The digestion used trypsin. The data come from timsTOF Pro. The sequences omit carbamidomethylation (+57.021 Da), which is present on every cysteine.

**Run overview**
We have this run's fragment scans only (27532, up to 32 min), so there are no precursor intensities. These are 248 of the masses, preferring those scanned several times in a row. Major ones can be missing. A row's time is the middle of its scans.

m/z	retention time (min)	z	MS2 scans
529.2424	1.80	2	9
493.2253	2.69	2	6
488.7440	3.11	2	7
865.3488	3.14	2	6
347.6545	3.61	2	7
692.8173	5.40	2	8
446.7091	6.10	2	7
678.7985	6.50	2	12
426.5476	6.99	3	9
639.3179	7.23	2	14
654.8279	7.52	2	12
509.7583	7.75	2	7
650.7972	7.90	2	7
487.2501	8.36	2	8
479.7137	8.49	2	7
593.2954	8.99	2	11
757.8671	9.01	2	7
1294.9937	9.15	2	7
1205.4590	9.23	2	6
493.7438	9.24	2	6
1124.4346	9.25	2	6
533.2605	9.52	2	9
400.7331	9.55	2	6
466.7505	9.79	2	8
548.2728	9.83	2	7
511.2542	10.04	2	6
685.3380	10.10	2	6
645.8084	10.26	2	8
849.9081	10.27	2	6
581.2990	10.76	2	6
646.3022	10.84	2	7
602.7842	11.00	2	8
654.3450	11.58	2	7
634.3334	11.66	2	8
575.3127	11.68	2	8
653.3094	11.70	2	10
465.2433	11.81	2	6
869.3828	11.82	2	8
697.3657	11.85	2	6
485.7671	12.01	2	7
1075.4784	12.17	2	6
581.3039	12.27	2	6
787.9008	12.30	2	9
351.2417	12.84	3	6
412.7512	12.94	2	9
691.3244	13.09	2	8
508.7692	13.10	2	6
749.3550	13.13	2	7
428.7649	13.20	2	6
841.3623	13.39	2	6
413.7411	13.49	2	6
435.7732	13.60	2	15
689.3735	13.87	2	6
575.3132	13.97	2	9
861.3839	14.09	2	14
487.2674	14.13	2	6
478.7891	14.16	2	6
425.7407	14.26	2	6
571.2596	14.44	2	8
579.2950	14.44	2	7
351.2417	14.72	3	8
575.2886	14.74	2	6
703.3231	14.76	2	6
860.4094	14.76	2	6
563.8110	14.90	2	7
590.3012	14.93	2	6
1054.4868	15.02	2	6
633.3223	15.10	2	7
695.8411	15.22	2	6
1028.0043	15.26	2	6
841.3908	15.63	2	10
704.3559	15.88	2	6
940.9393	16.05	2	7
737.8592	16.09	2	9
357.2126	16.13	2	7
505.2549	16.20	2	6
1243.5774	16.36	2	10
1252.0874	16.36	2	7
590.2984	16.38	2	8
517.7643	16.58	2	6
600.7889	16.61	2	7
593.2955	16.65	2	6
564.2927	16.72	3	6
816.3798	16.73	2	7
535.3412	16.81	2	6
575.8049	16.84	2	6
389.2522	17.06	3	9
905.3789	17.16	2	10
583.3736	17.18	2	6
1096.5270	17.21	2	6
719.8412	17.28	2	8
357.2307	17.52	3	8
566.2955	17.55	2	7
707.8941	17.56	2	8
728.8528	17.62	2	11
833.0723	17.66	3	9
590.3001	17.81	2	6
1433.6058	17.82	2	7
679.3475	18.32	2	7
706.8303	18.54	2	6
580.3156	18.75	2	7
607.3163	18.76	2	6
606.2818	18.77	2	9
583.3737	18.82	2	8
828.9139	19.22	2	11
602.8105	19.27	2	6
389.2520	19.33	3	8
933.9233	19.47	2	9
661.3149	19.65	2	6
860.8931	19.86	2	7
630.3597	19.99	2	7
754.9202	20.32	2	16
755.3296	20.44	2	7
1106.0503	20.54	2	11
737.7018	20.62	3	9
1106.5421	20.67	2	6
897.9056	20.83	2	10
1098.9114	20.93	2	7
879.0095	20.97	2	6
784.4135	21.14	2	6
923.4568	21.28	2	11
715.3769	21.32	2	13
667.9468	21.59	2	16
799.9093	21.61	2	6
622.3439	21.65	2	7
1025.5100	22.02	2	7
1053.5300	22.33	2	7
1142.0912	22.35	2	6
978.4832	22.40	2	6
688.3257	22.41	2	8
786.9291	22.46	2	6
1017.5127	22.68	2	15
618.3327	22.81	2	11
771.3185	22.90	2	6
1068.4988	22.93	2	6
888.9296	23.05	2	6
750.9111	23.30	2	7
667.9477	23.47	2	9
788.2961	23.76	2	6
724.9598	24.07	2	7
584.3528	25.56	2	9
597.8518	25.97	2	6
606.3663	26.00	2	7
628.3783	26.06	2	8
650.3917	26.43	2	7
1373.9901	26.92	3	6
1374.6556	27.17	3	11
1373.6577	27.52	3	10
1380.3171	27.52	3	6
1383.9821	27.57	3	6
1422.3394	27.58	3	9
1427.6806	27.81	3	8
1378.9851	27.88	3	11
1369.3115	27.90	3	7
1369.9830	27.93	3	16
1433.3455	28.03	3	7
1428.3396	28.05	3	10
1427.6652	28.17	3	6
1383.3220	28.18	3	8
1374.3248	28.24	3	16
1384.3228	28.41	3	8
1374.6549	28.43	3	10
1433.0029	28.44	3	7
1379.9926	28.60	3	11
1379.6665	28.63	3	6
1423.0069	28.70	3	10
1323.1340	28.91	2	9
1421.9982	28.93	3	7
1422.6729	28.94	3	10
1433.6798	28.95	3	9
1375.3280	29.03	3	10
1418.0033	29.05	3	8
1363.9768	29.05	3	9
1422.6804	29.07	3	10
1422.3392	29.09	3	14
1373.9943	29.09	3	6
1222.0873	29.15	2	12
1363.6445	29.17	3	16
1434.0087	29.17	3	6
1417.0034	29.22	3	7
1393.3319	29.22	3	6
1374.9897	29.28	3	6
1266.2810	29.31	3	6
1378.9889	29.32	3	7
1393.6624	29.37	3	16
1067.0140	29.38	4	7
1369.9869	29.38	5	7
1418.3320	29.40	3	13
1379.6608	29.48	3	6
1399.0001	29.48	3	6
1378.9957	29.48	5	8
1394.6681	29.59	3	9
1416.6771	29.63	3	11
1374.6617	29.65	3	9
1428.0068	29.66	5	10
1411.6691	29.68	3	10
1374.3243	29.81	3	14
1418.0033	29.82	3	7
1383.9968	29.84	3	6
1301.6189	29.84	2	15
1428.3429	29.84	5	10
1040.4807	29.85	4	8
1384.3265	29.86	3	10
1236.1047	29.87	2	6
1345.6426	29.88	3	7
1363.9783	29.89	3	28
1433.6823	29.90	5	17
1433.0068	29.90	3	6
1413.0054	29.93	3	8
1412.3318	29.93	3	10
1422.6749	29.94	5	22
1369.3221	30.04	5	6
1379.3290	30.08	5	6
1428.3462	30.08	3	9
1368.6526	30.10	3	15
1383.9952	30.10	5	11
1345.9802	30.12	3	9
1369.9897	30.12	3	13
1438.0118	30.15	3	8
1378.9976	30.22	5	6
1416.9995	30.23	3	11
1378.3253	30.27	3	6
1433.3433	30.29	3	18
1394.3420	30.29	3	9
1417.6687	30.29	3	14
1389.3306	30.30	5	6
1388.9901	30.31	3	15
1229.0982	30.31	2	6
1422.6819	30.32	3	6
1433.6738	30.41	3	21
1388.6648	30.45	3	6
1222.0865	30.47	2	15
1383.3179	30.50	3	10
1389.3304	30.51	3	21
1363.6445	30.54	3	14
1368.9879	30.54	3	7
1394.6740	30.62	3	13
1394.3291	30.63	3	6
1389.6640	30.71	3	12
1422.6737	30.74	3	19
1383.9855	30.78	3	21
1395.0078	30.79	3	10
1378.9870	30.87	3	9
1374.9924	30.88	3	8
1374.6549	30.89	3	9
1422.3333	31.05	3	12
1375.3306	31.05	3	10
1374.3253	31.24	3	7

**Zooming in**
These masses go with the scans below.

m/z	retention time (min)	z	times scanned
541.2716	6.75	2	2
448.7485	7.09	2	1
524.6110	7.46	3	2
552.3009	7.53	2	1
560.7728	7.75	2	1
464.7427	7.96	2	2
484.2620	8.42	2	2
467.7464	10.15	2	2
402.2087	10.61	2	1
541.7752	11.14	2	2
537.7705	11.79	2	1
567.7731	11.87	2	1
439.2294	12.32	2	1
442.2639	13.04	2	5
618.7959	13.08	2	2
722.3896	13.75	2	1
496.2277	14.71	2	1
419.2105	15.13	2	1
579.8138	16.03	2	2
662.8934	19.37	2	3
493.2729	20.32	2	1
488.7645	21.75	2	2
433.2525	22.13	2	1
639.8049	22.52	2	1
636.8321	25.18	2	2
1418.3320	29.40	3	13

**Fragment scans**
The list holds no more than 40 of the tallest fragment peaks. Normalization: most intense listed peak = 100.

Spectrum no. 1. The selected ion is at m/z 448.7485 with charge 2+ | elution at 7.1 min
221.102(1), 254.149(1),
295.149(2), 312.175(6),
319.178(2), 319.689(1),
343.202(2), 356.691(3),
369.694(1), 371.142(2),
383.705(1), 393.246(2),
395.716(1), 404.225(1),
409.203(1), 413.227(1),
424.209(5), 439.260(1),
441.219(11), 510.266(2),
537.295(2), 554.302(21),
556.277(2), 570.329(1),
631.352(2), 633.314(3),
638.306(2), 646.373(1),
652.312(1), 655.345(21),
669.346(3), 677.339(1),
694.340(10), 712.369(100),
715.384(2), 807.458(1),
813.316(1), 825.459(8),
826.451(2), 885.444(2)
Top candidate: ALGTIEHR, probability 0.99
Annotation: y2 = 312.175, y3 = 441.219, y4 = 554.302, y5 = 655.345, y6 = 712.369, y6^2+ = 356.691, y7 = 825.459, y7^2+ = 413.227, b4 = 343.202, y2-NH3 = 295.149, y5-H2O^2+ = 319.178, y7-H2O = 807.458, y7-H2O^2+ = 404.225

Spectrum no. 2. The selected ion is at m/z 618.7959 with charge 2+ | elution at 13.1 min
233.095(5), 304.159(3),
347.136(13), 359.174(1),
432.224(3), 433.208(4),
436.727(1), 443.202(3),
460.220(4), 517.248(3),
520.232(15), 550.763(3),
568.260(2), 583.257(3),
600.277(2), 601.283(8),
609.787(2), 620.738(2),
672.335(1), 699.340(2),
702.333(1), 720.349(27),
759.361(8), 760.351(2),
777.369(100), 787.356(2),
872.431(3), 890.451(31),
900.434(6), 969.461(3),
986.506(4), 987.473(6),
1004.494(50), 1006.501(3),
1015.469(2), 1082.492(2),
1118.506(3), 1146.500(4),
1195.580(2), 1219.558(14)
Top candidate: TMNLGTVSEER, probability 0.99
Annotation: y2 = 304.159, y4 = 520.232, y6 = 720.349, y7 = 777.369, y8 = 890.451, y9 = 1004.494, b2 = 233.095, b3 = 347.136, b4 = 460.220, y6-H2O = 702.333, y7-H2O = 759.361, y7-NH3 = 760.351, y8-H2O^2+ = 436.727, y9-NH3 = 987.473, y10-NH3 = 1118.506, b6-H2O = 600.277, b7-H2O = 699.340, b8-NH3 = 787.356, a4 = 432.224, precursor-H2O^2+ = 609.787, internal-MNL = 359.174

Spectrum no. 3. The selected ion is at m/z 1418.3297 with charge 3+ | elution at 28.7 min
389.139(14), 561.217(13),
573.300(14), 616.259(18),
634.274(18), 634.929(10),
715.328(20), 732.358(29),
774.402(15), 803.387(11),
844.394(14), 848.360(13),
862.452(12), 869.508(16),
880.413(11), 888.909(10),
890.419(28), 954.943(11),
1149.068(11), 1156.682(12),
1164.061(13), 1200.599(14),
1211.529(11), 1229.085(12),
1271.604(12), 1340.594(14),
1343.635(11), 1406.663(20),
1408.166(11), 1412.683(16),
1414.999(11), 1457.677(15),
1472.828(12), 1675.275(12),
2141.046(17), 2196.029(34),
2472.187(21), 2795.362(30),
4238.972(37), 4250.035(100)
Top candidate: FTQQGQVTVRVRYDEGDMLHFEVEDSGIGIPQDELDK via the M+2 peak, probability 0.20; FTQ(deam)QGQVTVRVRYDEGDMLHFEVEDSGIGIPQDELDK via the M+1 peak, probability 0.15; FTQQ(deam)GQVTVRVRYDEGDMLHFEVEDSGIGIPQDELDK via the M+1 peak, probability 0.15; FTQQGQ(deam)VTVRVRYDEGDMLHFEVEDSGIGIPQDELDK via the M+1 peak, probability 0.10
The extra dalton could be deamidation or an isotope peak.
Annotation for the leading candidate: y7 = 844.394, y19 = 2141.046, b8 = 890.419, b10^2+ = 573.300

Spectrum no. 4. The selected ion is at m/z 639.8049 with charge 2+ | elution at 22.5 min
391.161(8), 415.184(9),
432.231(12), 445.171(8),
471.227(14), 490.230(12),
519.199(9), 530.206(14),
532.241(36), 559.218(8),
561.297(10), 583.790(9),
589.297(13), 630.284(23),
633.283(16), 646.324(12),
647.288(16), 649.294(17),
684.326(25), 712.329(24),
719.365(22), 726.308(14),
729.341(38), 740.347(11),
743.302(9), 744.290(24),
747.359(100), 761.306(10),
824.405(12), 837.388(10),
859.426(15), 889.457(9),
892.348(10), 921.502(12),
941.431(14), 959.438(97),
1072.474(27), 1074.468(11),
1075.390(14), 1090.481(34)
Top candidate: VVNFEGTPDMIG, probability 0.75
Annotation: y5 = 532.241, y6 = 633.283, b5 = 589.297, b6 = 646.324, b7 = 747.359, b9 = 959.438, b10 = 1090.481, b7-H2O = 729.341, b9-H2O = 941.431, b10-H2O = 1072.474, a5 = 561.297, a7 = 719.365, internal-NFE = 391.161, internal-TPDM = 445.171, internal-VNFE = 490.230

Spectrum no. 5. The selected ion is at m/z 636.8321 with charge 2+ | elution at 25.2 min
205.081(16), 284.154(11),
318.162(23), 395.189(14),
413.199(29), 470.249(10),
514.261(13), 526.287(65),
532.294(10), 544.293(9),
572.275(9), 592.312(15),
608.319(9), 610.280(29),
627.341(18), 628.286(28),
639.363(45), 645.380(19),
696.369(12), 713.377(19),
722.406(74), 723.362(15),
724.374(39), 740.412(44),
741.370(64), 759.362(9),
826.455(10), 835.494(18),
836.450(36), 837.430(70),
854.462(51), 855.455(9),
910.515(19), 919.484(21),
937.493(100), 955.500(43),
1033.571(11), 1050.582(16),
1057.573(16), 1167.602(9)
Top candidate: NTPVSELITLGE, probability 0.99
Annotation: y2 = 205.081, y3 = 318.162, y5 = 532.294, y6 = 645.380, y10 = 1057.573, b6 = 628.286, b7 = 741.370, b8 = 854.462, b9 = 955.500, b4-NH3 = 395.189, b6-H2O = 610.280, b7-H2O = 723.362, b8-H2O = 836.450, b8-NH3 = 837.430, b9-H2O = 937.493, b10-H2O = 1050.582, a7 = 713.377, internal-PVSE = 413.199, internal-PVSEL = 526.287, internal-PVSELI = 639.363

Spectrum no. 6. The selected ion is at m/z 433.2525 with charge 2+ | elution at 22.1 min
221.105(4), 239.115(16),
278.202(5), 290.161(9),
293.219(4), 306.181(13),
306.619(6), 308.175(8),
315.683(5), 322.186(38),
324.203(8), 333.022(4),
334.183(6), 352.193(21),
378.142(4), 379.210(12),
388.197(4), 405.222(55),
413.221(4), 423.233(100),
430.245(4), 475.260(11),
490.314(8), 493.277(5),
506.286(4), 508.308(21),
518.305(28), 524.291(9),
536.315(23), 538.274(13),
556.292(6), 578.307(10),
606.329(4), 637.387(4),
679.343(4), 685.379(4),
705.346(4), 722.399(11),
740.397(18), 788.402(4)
Top candidate: unidentified

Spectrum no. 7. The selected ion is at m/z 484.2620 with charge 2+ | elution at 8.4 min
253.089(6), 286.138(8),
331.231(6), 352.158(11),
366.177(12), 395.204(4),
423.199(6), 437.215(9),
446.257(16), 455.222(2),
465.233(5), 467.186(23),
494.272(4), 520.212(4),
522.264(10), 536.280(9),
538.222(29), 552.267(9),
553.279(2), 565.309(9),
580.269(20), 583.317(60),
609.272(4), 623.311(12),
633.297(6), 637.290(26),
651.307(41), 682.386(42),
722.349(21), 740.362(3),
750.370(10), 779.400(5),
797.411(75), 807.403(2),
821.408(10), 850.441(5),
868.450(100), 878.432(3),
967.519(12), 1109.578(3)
Top candidate: VADVHDIAK, probability 0.99
Annotation: y3 = 331.231, y4 = 446.257, y5 = 583.317, y6 = 682.386, y7 = 797.411, y8 = 868.450, b3 = 286.138, b5 = 522.264, b6 = 637.290, b7 = 750.370, b8 = 821.408, y5-H2O = 565.309, y7-H2O = 779.400, y8-H2O = 850.441, a5 = 494.272, precursor = 967.519, internal-DVH = 352.158, internal-HDI = 366.177, internal-ADVH = 423.199, internal-HDIA = 437.215, internal-DVHD = 467.186

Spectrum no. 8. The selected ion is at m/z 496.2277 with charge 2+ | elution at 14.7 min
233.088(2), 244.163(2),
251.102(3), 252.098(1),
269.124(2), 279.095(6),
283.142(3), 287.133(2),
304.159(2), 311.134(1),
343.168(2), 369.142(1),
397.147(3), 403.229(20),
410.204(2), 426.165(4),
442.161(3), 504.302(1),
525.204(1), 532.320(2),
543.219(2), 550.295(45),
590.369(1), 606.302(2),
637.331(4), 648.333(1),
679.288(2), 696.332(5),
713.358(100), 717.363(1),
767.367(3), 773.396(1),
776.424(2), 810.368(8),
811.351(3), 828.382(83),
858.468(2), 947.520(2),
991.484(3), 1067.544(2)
Top candidate: YDYFVER, probability 0.99
Annotation: y2 = 304.159, y3 = 403.229, y4 = 550.295, y5 = 713.358, y6 = 828.382, b2 = 279.095, b3 = 442.161, y2-NH3 = 287.133, y5-NH3 = 696.332, y6-H2O = 810.368, y6-NH3 = 811.351, a2 = 251.102, internal-YFV = 410.204, internal-DYF = 426.165

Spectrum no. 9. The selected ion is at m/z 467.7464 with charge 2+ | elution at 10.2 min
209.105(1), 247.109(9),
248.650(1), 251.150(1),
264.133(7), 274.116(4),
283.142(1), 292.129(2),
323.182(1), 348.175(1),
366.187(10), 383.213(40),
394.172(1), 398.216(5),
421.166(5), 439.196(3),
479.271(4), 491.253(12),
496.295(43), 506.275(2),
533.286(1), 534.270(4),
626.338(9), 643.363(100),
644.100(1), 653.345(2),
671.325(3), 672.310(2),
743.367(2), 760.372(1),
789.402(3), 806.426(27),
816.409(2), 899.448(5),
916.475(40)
Top candidate: QYFLHAR, probability 0.99
Annotation: y3 = 383.213, y4 = 496.295, y4^2+ = 248.650, y5 = 643.363, y6 = 806.426, b2 = 292.129, b3 = 439.196, b6 = 760.372, y3-NH3 = 366.187, y4-NH3 = 479.271, y5-NH3 = 626.338, y6-NH3 = 789.402, b2-H2O = 274.116, b4-H2O = 534.270, b5-H2O = 671.325, b5-NH3 = 672.310, a2 = 264.133, internal-LH = 251.150, internal-FLH = 398.216

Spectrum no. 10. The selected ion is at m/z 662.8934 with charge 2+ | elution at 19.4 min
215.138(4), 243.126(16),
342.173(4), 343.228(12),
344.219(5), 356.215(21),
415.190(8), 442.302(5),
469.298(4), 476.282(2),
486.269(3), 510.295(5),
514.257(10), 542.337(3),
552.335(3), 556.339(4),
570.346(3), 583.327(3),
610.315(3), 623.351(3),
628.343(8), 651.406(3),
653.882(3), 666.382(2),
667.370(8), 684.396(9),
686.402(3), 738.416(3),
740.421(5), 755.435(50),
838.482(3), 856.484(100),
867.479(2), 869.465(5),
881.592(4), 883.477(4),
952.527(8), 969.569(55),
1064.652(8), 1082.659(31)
Top candidate: LEILTAQNVPVK, probability 0.99
Annotation: y3 = 343.228, y4 = 442.302, y5 = 556.339, y6 = 684.396, y7 = 755.435, y8 = 856.484, y9 = 969.569, y10 = 1082.659, b3 = 356.215, b4 = 469.298, b5 = 570.346, b8 = 883.477, y6-NH3 = 667.370, y7-NH3 = 738.416, y8-H2O = 838.482, y9-NH3 = 952.527, y9-H2O^2+ = 476.282, y10-H2O = 1064.652, b5-H2O = 552.335, a2 = 215.138, precursor-H2O^2+ = 653.882, internal-QNV = 342.173, internal-TAQN = 415.190

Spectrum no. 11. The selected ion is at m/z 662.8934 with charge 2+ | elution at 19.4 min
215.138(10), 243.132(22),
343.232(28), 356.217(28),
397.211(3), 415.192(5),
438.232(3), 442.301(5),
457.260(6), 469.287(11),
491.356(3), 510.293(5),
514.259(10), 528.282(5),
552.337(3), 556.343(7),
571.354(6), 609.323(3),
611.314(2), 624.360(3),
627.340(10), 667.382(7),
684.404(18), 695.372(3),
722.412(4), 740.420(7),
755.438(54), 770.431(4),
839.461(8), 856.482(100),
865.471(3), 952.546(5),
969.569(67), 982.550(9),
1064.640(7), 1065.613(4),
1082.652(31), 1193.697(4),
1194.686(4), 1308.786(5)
The same precursor as scan 10 and at about the same time. Recurring here: scan 10's y3, y4, y5, y6, y7, y8, y9 and y10.
Top candidate: LEILTAQNVPVK, probability 0.99
Annotation: y3 = 343.232, y4 = 442.301, y5 = 556.343, y6 = 684.404, y7 = 755.438, y8 = 856.482, y9 = 969.569, y10 = 1082.652, b2 = 243.132, b3 = 356.217, b9 = 982.550, y8-NH3 = 839.461, y9-NH3 = 952.546, y10-H2O = 1064.640, b5-H2O = 552.337, b8-H2O = 865.471, a2 = 215.138, internal-TAQN = 415.192

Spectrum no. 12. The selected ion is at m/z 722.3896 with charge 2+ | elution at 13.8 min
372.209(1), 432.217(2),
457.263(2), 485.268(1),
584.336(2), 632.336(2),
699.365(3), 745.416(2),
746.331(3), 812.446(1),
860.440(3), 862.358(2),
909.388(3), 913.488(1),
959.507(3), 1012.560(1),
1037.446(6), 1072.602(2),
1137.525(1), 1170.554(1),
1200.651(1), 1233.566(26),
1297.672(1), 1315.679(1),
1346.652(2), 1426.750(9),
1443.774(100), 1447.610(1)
Top candidate: KDQIVDLTVGNNK, probability 0.99
Annotation: y4 = 432.217, y6 = 632.336, y7 = 745.416, y8 = 860.440, y9 = 959.507, y10 = 1072.602, y11 = 1200.651, y12 = 1315.679, b4 = 485.268, b5 = 584.336, b6 = 699.365, b7 = 812.446, b8 = 913.488, b9 = 1012.560, b12 = 1297.672, precursor = 1443.774

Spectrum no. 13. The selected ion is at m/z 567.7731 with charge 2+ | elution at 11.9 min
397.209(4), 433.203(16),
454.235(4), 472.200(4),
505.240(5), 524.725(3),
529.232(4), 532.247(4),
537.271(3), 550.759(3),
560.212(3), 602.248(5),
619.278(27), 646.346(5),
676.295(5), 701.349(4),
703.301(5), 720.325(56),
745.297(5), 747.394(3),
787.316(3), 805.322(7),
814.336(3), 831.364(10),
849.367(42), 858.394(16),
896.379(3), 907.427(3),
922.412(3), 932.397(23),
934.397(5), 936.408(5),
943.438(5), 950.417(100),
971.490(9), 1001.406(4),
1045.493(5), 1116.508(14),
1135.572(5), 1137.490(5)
Top candidate: AITETWDNGK, probability 0.99
Annotation: y4 = 433.203, y5 = 619.278, y6 = 720.325, y7 = 849.367, y8 = 950.417, y9^2+ = 532.247, y5-NH3 = 602.248, y6-NH3 = 703.301, y7-H2O = 831.364, y8-H2O = 932.397, y9-H2O = 1045.493, b4-H2O = 397.209

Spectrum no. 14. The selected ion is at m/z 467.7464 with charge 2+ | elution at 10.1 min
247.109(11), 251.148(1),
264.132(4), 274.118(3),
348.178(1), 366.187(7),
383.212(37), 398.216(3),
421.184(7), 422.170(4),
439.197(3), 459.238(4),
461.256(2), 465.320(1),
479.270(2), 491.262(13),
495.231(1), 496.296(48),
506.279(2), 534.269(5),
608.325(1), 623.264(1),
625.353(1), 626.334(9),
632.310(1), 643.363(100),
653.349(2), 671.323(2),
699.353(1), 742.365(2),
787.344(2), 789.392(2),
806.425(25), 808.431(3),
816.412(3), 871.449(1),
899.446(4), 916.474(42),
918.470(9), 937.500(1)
Same precursor as scan 9 and at about the same time. Recurring here: scan 9's b3, y3, y4, y5 and y6.
Top candidate: QYFLHAR, probability 0.99
Annotation: y3 = 383.212, y4 = 496.296, y5 = 643.363, y6 = 806.425, b3 = 439.197, y3-NH3 = 366.187, y4-NH3 = 479.270, y5-NH3 = 626.334, y6-NH3 = 789.392, b2-H2O = 274.118, b3-H2O = 421.184, b3-NH3 = 422.170, b4-H2O = 534.269, b5-H2O = 671.323, b6-H2O = 742.365, a2 = 264.132, internal-LH = 251.148, internal-FLH = 398.216

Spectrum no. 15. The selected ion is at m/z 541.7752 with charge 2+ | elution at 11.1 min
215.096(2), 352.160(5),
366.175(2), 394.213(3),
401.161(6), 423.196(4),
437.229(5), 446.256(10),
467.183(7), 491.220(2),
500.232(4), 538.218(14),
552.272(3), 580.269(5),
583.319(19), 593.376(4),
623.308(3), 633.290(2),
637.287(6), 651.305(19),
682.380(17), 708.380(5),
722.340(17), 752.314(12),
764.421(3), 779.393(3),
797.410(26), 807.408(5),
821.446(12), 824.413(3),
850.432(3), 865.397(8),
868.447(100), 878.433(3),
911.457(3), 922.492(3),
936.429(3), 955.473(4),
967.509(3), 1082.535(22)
Against scan 7, this peptide measures about 115.03 Da heavier. The peaks in common include that scan's y4, y5, y6, y7 and y8. Moved by the same mass: that scan's b3 to 401.161 (b4 here), b5 to 637.287 (b6 here), b6 to 752.314 (b7 here), b7 to 865.397 (b8 here), b8 to 936.429 (b9 here).
Top candidate: DVADVHDIAK, probability 0.99
Annotation: y4 = 446.256, y5 = 583.319, y6 = 682.380, y7 = 797.410, y8 = 868.447, y9 = 967.509, b4 = 401.161, b5 = 500.232, b6 = 637.287, b7 = 752.314, b8 = 865.397, b9 = 936.429, y7-H2O = 779.393, y8-H2O = 850.432, precursor = 1082.535, internal-DVH = 352.160, internal-HDI = 366.175, internal-ADVH = 423.196, internal-DVHD = 467.183

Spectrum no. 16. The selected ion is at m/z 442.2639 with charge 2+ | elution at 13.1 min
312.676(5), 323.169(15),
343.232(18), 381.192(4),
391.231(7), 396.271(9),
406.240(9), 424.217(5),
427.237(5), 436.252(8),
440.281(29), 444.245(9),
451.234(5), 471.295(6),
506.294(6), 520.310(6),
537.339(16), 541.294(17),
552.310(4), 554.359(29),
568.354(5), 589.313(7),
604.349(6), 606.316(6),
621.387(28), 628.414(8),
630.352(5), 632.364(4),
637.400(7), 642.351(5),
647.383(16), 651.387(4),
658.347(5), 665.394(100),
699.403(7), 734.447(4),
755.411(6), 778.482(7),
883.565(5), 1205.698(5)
Top candidate: KLTPPQIS, probability 0.99
Annotation: y4 = 444.245, y5 = 541.294, y6 = 642.351, b3 = 343.232, b4 = 440.281, b5 = 537.339, b6 = 665.394, b7 = 778.482, b5-NH3 = 520.310, b6-H2O = 647.383, a6 = 637.400, internal-PPQ = 323.169, internal-TPPQ = 424.217, internal-PPQI = 436.252

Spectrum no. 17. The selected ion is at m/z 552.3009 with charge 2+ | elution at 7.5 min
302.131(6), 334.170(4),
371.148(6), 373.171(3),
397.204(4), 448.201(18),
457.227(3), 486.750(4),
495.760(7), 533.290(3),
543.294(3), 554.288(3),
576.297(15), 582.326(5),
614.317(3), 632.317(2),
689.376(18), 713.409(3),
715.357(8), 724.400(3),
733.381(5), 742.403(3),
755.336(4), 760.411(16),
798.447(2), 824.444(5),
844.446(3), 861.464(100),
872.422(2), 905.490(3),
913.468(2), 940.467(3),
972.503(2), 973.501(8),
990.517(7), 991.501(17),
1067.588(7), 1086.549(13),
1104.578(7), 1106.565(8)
Top candidate: LETALKGEDK, probability 0.99
Annotation: y4 = 448.201, y5 = 576.297, y6 = 689.376, y7 = 760.411, y8 = 861.464, y9 = 990.517, y9^2+ = 495.760, b7 = 713.409, y3-H2O = 373.171, y7-H2O = 742.403, y8-NH3 = 844.446, y9-H2O = 972.503, y9-NH3 = 973.501, y9-H2O^2+ = 486.750, b4-H2O = 397.204, b8-H2O = 824.444, b9-NH3 = 940.467, precursor-H2O^2+ = 543.294, internal-ETA = 302.131

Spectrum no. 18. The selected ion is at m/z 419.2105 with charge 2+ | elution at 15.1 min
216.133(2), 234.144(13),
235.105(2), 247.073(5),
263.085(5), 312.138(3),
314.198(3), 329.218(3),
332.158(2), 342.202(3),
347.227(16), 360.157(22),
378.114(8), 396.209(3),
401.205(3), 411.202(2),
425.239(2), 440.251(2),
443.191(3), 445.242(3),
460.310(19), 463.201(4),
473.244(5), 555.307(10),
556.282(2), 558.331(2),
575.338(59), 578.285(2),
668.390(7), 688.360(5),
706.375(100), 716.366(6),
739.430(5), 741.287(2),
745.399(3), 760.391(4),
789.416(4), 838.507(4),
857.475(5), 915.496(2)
Top candidate: MMDLISK, probability 0.99
Annotation: y2 = 234.144, y3 = 347.227, y4 = 460.310, y5 = 575.338, y6 = 706.375, b2 = 263.085, b3 = 378.114, y2-H2O = 216.133, y3-H2O = 329.218, y6-H2O = 688.360, internal-MD = 247.073, internal-DLI = 342.202, internal-MDL = 360.157, internal-MDLI = 473.244

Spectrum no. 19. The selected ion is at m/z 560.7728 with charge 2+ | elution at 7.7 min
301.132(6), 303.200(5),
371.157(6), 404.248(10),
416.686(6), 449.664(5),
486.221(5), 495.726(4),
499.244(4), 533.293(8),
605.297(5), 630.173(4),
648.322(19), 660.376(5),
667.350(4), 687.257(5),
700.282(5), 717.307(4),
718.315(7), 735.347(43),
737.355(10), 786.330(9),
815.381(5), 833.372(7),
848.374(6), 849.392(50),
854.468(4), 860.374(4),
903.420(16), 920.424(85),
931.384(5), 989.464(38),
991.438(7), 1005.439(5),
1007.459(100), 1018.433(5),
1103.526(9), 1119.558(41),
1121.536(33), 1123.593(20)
Top candidate: ISANSDETVGK, probability 0.99
Annotation: y3 = 303.200, y4 = 404.248, y5 = 533.293, y6 = 648.322, y7 = 735.347, y8 = 849.392, y9 = 920.424, y10 = 1007.459, b7 = 717.307, y7-NH3 = 718.315, y8-NH3^2+ = 416.686, y9-NH3 = 903.420, y10-H2O = 989.464, y10-NH3^2+ = 495.726, b7-NH3 = 700.282

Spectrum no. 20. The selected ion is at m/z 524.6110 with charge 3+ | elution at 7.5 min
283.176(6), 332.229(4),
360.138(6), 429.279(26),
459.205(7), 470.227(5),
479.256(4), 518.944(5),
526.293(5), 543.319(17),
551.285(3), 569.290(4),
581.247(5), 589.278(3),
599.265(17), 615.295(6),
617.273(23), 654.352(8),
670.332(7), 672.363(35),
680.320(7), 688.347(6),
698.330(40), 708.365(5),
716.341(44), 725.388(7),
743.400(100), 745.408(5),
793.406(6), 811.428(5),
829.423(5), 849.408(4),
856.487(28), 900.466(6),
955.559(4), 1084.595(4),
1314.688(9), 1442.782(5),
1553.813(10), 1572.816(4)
Top candidate: EKTEEVIAENPGKK, probability 0.99
Annotation: y3 = 332.229, y4 = 429.279, y5 = 543.319, y6 = 672.363, y7 = 743.400, y8 = 856.487, y9 = 955.559, y10 = 1084.595, y12 = 1314.688, y13 = 1442.782, b5 = 617.273, b6 = 716.341, b7 = 829.423, b8 = 900.466, y5-NH3 = 526.293, y6-H2O = 654.352, y7-H2O = 725.388, b4-H2O = 470.227, b5-H2O = 599.265, b6-H2O = 698.330, b7-H2O = 811.428, a5 = 589.278, a6 = 688.347, precursor-NH3^3+ = 518.944, internal-PGK = 283.176, internal-TEE = 360.138, internal-TEEV = 459.205

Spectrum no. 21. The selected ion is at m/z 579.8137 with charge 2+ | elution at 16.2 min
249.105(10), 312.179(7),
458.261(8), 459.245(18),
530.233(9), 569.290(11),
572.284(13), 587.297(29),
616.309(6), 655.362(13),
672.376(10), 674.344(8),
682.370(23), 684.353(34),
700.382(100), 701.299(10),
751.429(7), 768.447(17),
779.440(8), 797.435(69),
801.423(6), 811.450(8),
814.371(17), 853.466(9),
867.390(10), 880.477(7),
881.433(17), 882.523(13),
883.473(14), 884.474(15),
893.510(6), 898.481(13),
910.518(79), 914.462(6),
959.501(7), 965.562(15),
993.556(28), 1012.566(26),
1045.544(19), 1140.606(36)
Top candidate: LSEKELPLTE, probability 0.99
Annotation: y2 = 249.105, y4 = 459.245, y9 = 1045.544, b4 = 458.261, b5 = 587.297, b6 = 700.382, b7 = 797.435, b8 = 910.518, y7-H2O = 811.450, b5-H2O = 569.290, b6-H2O = 682.370, b7-H2O = 779.440, b8-NH3 = 893.510, b9-H2O = 993.556, a8 = 882.523

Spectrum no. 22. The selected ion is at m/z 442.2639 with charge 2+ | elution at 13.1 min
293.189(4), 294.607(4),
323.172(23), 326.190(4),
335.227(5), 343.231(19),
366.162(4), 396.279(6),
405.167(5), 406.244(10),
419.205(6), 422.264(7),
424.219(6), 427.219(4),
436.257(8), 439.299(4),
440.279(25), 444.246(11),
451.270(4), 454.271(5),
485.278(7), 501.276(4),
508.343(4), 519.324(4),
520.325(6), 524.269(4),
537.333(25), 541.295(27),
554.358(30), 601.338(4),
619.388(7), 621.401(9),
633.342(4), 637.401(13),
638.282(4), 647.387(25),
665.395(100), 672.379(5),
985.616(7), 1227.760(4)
The same precursor as scan 16 and at about the same time. The peaks in common include scan 16's b3, b4, b5, b6, y4 and y5.
Top candidate: KLTPPQIS, probability 0.95
Annotation: y4 = 444.246, y5 = 541.295, b3 = 343.231, b4 = 440.279, b5 = 537.333, b6 = 665.395, y4-NH3 = 427.219, y5-NH3 = 524.269, b5-H2O = 519.324, b6-H2O = 647.387, a6 = 637.401, internal-PPQ = 323.172, internal-TPPQ = 424.219

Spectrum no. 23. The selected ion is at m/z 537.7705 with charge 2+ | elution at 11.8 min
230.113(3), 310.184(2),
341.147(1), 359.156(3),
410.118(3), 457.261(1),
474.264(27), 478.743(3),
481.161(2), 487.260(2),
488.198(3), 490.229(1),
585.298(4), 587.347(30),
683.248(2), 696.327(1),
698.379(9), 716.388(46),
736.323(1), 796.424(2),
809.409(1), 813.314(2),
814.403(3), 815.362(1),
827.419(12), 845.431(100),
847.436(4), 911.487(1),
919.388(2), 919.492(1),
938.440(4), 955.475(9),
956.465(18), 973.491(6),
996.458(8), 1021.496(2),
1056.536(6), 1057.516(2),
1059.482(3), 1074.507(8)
Top candidate: TQEELGRIE, probability 0.99
Annotation: y4 = 474.264, y5 = 587.347, y6 = 716.388, y7 = 845.431, y8 = 973.491, b2 = 230.113, b3 = 359.156, b4 = 488.198, b7 = 814.403, y6-H2O = 698.379, y7-H2O = 827.419, y8-H2O = 955.475, y8-NH3 = 956.465, y8-NH3^2+ = 478.743, b3-H2O = 341.147

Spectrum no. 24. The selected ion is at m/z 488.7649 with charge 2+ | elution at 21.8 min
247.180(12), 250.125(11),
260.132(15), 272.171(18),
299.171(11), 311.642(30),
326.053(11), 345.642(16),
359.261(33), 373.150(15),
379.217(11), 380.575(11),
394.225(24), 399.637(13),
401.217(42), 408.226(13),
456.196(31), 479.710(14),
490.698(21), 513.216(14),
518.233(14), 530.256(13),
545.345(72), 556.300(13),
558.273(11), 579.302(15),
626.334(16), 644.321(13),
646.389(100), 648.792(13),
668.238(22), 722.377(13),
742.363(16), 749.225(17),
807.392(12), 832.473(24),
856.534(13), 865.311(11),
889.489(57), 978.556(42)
Top candidate: SGWTWLVK, probability 0.99
Annotation: y3 = 359.261, y4 = 545.345, y5 = 646.389, y6 = 832.473, y7 = 889.489, y6-NH3^2+ = 408.226, internal-TWL = 401.217

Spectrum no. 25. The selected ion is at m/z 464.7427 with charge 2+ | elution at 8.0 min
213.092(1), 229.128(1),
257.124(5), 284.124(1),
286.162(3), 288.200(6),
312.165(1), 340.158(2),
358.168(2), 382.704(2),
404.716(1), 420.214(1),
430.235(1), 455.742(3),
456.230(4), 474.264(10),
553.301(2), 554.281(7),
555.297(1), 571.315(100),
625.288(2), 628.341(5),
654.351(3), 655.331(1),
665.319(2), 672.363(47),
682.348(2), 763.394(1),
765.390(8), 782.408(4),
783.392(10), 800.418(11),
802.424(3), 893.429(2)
Top candidate: GAQTPGELR, probability 0.99
Annotation: y2 = 288.200, y4 = 474.264, y5 = 571.315, y5^2+ = 286.162, y6 = 672.363, y7 = 800.418, b3 = 257.124, b4 = 358.168, y5-H2O = 553.301, y5-NH3 = 554.281, y6-H2O = 654.351, y6-NH3 = 655.331, y7-H2O = 782.408, y7-NH3 = 783.392, b4-H2O = 340.158, a3 = 229.128, precursor-H2O^2+ = 455.742, precursor-NH3^2+ = 456.230, internal-PGE = 284.124

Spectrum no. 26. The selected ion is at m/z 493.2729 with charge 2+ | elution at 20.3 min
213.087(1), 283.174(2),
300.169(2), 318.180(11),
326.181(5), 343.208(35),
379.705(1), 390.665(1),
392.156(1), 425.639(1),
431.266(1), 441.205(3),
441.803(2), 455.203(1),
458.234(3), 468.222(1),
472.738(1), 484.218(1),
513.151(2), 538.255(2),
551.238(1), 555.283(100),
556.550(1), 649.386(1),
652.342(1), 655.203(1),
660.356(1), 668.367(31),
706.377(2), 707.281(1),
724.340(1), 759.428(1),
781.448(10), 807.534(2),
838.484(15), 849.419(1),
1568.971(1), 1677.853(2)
Top candidate: FGLLPDPAR, probability 0.99
Annotation: y3 = 343.208, y4 = 458.234, y5 = 555.283, y6 = 668.367, y7 = 781.448, y8 = 838.484, b3 = 318.180, b4 = 431.266, y3-NH3 = 326.181, y4-NH3 = 441.205, y5-NH3 = 538.255, b3-H2O = 300.169, internal-PD = 213.087

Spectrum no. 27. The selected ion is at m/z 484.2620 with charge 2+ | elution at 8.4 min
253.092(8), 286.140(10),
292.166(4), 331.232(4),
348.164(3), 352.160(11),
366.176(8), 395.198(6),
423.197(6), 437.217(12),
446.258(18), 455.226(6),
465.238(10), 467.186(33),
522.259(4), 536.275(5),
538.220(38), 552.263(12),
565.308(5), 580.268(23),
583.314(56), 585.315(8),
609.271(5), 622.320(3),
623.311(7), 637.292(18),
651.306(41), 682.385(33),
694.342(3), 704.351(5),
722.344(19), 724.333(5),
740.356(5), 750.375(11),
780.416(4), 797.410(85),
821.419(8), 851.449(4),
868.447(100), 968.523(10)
The same precursor as scan 7 and at about the same time. Shared peaks include scan 7's b7, b8, y3, y4, y5, y6, y7 and y8.
Top candidate: VADVHDIAK, probability 0.99
Annotation: y3 = 331.232, y4 = 446.258, y5 = 583.314, y5^2+ = 292.166, y6 = 682.385, y7 = 797.410, y8 = 868.447, b3 = 286.140, b5 = 522.259, b6 = 637.292, b7 = 750.375, b8 = 821.419, y5-H2O = 565.308, internal-HD = 253.092, internal-DVH = 352.160, internal-HDI = 366.176, internal-ADVH = 423.197, internal-DVHD = 467.186

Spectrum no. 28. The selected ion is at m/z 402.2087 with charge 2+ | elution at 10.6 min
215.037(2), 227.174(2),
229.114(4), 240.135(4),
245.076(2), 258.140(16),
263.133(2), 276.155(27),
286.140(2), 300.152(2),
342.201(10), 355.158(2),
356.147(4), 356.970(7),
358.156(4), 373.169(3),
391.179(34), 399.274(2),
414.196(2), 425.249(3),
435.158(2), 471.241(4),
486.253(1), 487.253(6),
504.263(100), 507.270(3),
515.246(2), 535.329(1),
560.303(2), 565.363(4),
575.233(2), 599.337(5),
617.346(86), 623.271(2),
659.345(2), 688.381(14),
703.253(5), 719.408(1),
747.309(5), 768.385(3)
Top candidate: DAILDEK, probability 0.99
Annotation: y2 = 276.155, y3 = 391.179, y4 = 504.263, y5 = 617.346, y6 = 688.381, b3 = 300.152, y2-H2O = 258.140, y3-H2O = 373.169, y4-H2O = 486.253, y5-H2O = 599.337, internal-IL = 227.174, internal-DE = 245.076, internal-ILD = 342.201, internal-LDE = 358.156, internal-ILDE = 471.241

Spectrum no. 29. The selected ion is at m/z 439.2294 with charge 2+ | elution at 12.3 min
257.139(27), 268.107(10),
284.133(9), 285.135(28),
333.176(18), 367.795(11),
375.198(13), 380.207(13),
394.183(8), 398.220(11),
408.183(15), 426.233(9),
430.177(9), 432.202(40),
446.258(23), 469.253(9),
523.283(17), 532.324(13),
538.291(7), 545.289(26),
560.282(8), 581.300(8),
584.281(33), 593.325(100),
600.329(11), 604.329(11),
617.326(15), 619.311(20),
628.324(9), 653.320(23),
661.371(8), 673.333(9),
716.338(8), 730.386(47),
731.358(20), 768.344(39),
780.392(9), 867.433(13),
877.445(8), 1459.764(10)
Top candidate: FHFIADK, probability 0.99
Annotation: y3 = 333.176, y4 = 446.258, y5 = 593.325, y6 = 730.386, b2 = 285.135, b3 = 432.202, b4 = 545.289, b6 = 731.358, a2 = 257.139, internal-HFI = 398.220, internal-HFIA = 469.253

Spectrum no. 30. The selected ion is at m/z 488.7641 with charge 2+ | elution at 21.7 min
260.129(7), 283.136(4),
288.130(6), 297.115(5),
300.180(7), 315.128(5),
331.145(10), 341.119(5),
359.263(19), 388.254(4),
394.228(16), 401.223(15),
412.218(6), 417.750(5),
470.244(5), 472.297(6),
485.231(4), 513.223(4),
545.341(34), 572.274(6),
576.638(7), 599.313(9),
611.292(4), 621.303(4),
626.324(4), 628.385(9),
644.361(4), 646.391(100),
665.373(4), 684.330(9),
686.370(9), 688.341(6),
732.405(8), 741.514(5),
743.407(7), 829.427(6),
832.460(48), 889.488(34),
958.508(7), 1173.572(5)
Same precursor as scan 24 and at about the same time. The peaks in common include scan 24's y3, y4, y5, y6 and y7.
Top candidate: SGWTWLVK, probability 0.99
Annotation: y3 = 359.263, y4 = 545.341, y5 = 646.391, y6 = 832.460, y7 = 889.488, y5-H2O = 628.385, internal-WT = 288.130

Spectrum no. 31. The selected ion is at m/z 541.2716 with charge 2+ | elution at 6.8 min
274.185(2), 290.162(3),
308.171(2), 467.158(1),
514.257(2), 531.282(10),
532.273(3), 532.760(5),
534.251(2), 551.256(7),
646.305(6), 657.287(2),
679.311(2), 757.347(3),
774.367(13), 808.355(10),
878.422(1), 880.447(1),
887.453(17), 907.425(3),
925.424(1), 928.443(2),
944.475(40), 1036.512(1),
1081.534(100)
Top candidate: HGLQDQEVR, probability 0.99
Annotation: y2 = 274.185, y4 = 531.282, y5 = 646.305, y6 = 774.367, y7 = 887.453, y8 = 944.475, b3 = 308.171, b5 = 551.256, b6 = 679.311, b7 = 808.355, b8 = 907.425, y4-NH3 = 514.257, y6-NH3 = 757.347, b3-H2O = 290.162, precursor-H2O^2+ = 532.273, precursor-NH3^2+ = 532.760, precursor = 1081.534

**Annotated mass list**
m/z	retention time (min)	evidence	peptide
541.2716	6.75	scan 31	HGLQDQEVR
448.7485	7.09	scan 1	ALGTIEHR
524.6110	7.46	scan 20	EKTEEVIAENPGKK
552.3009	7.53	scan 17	LETALKGEDK
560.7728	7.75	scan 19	ISANSDETVGK
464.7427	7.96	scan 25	GAQTPGELR
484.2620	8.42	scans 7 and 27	VADVHDIAK
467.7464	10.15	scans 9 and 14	QYFLHAR
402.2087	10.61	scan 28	DAILDEK
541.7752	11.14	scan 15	DVADVHDIAK
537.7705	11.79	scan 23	TQEELGRIE
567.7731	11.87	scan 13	AITETWDNGK
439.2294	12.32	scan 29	FHFIADK
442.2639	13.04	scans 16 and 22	KLTPPQIS
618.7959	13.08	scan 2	TMNLGTVSEER
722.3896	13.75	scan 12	KDQIVDLTVGNNK
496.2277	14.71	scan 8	YDYFVER
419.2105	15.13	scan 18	MMDLISK
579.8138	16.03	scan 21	LSEKELPLTE
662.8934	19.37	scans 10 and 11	LEILTAQNVPVK
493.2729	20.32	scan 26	FGLLPDPAR
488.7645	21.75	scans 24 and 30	SGWTWLVK
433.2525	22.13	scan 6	unlabelled
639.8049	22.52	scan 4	VVNFEGTPDMIG (uncertain)
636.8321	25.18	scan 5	NTPVSELITLGE
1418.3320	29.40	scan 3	FTQQGQVTVRVRYDEGDMLHFEVEDSGIGIPQDELDK via the M+2 peak (only a guess)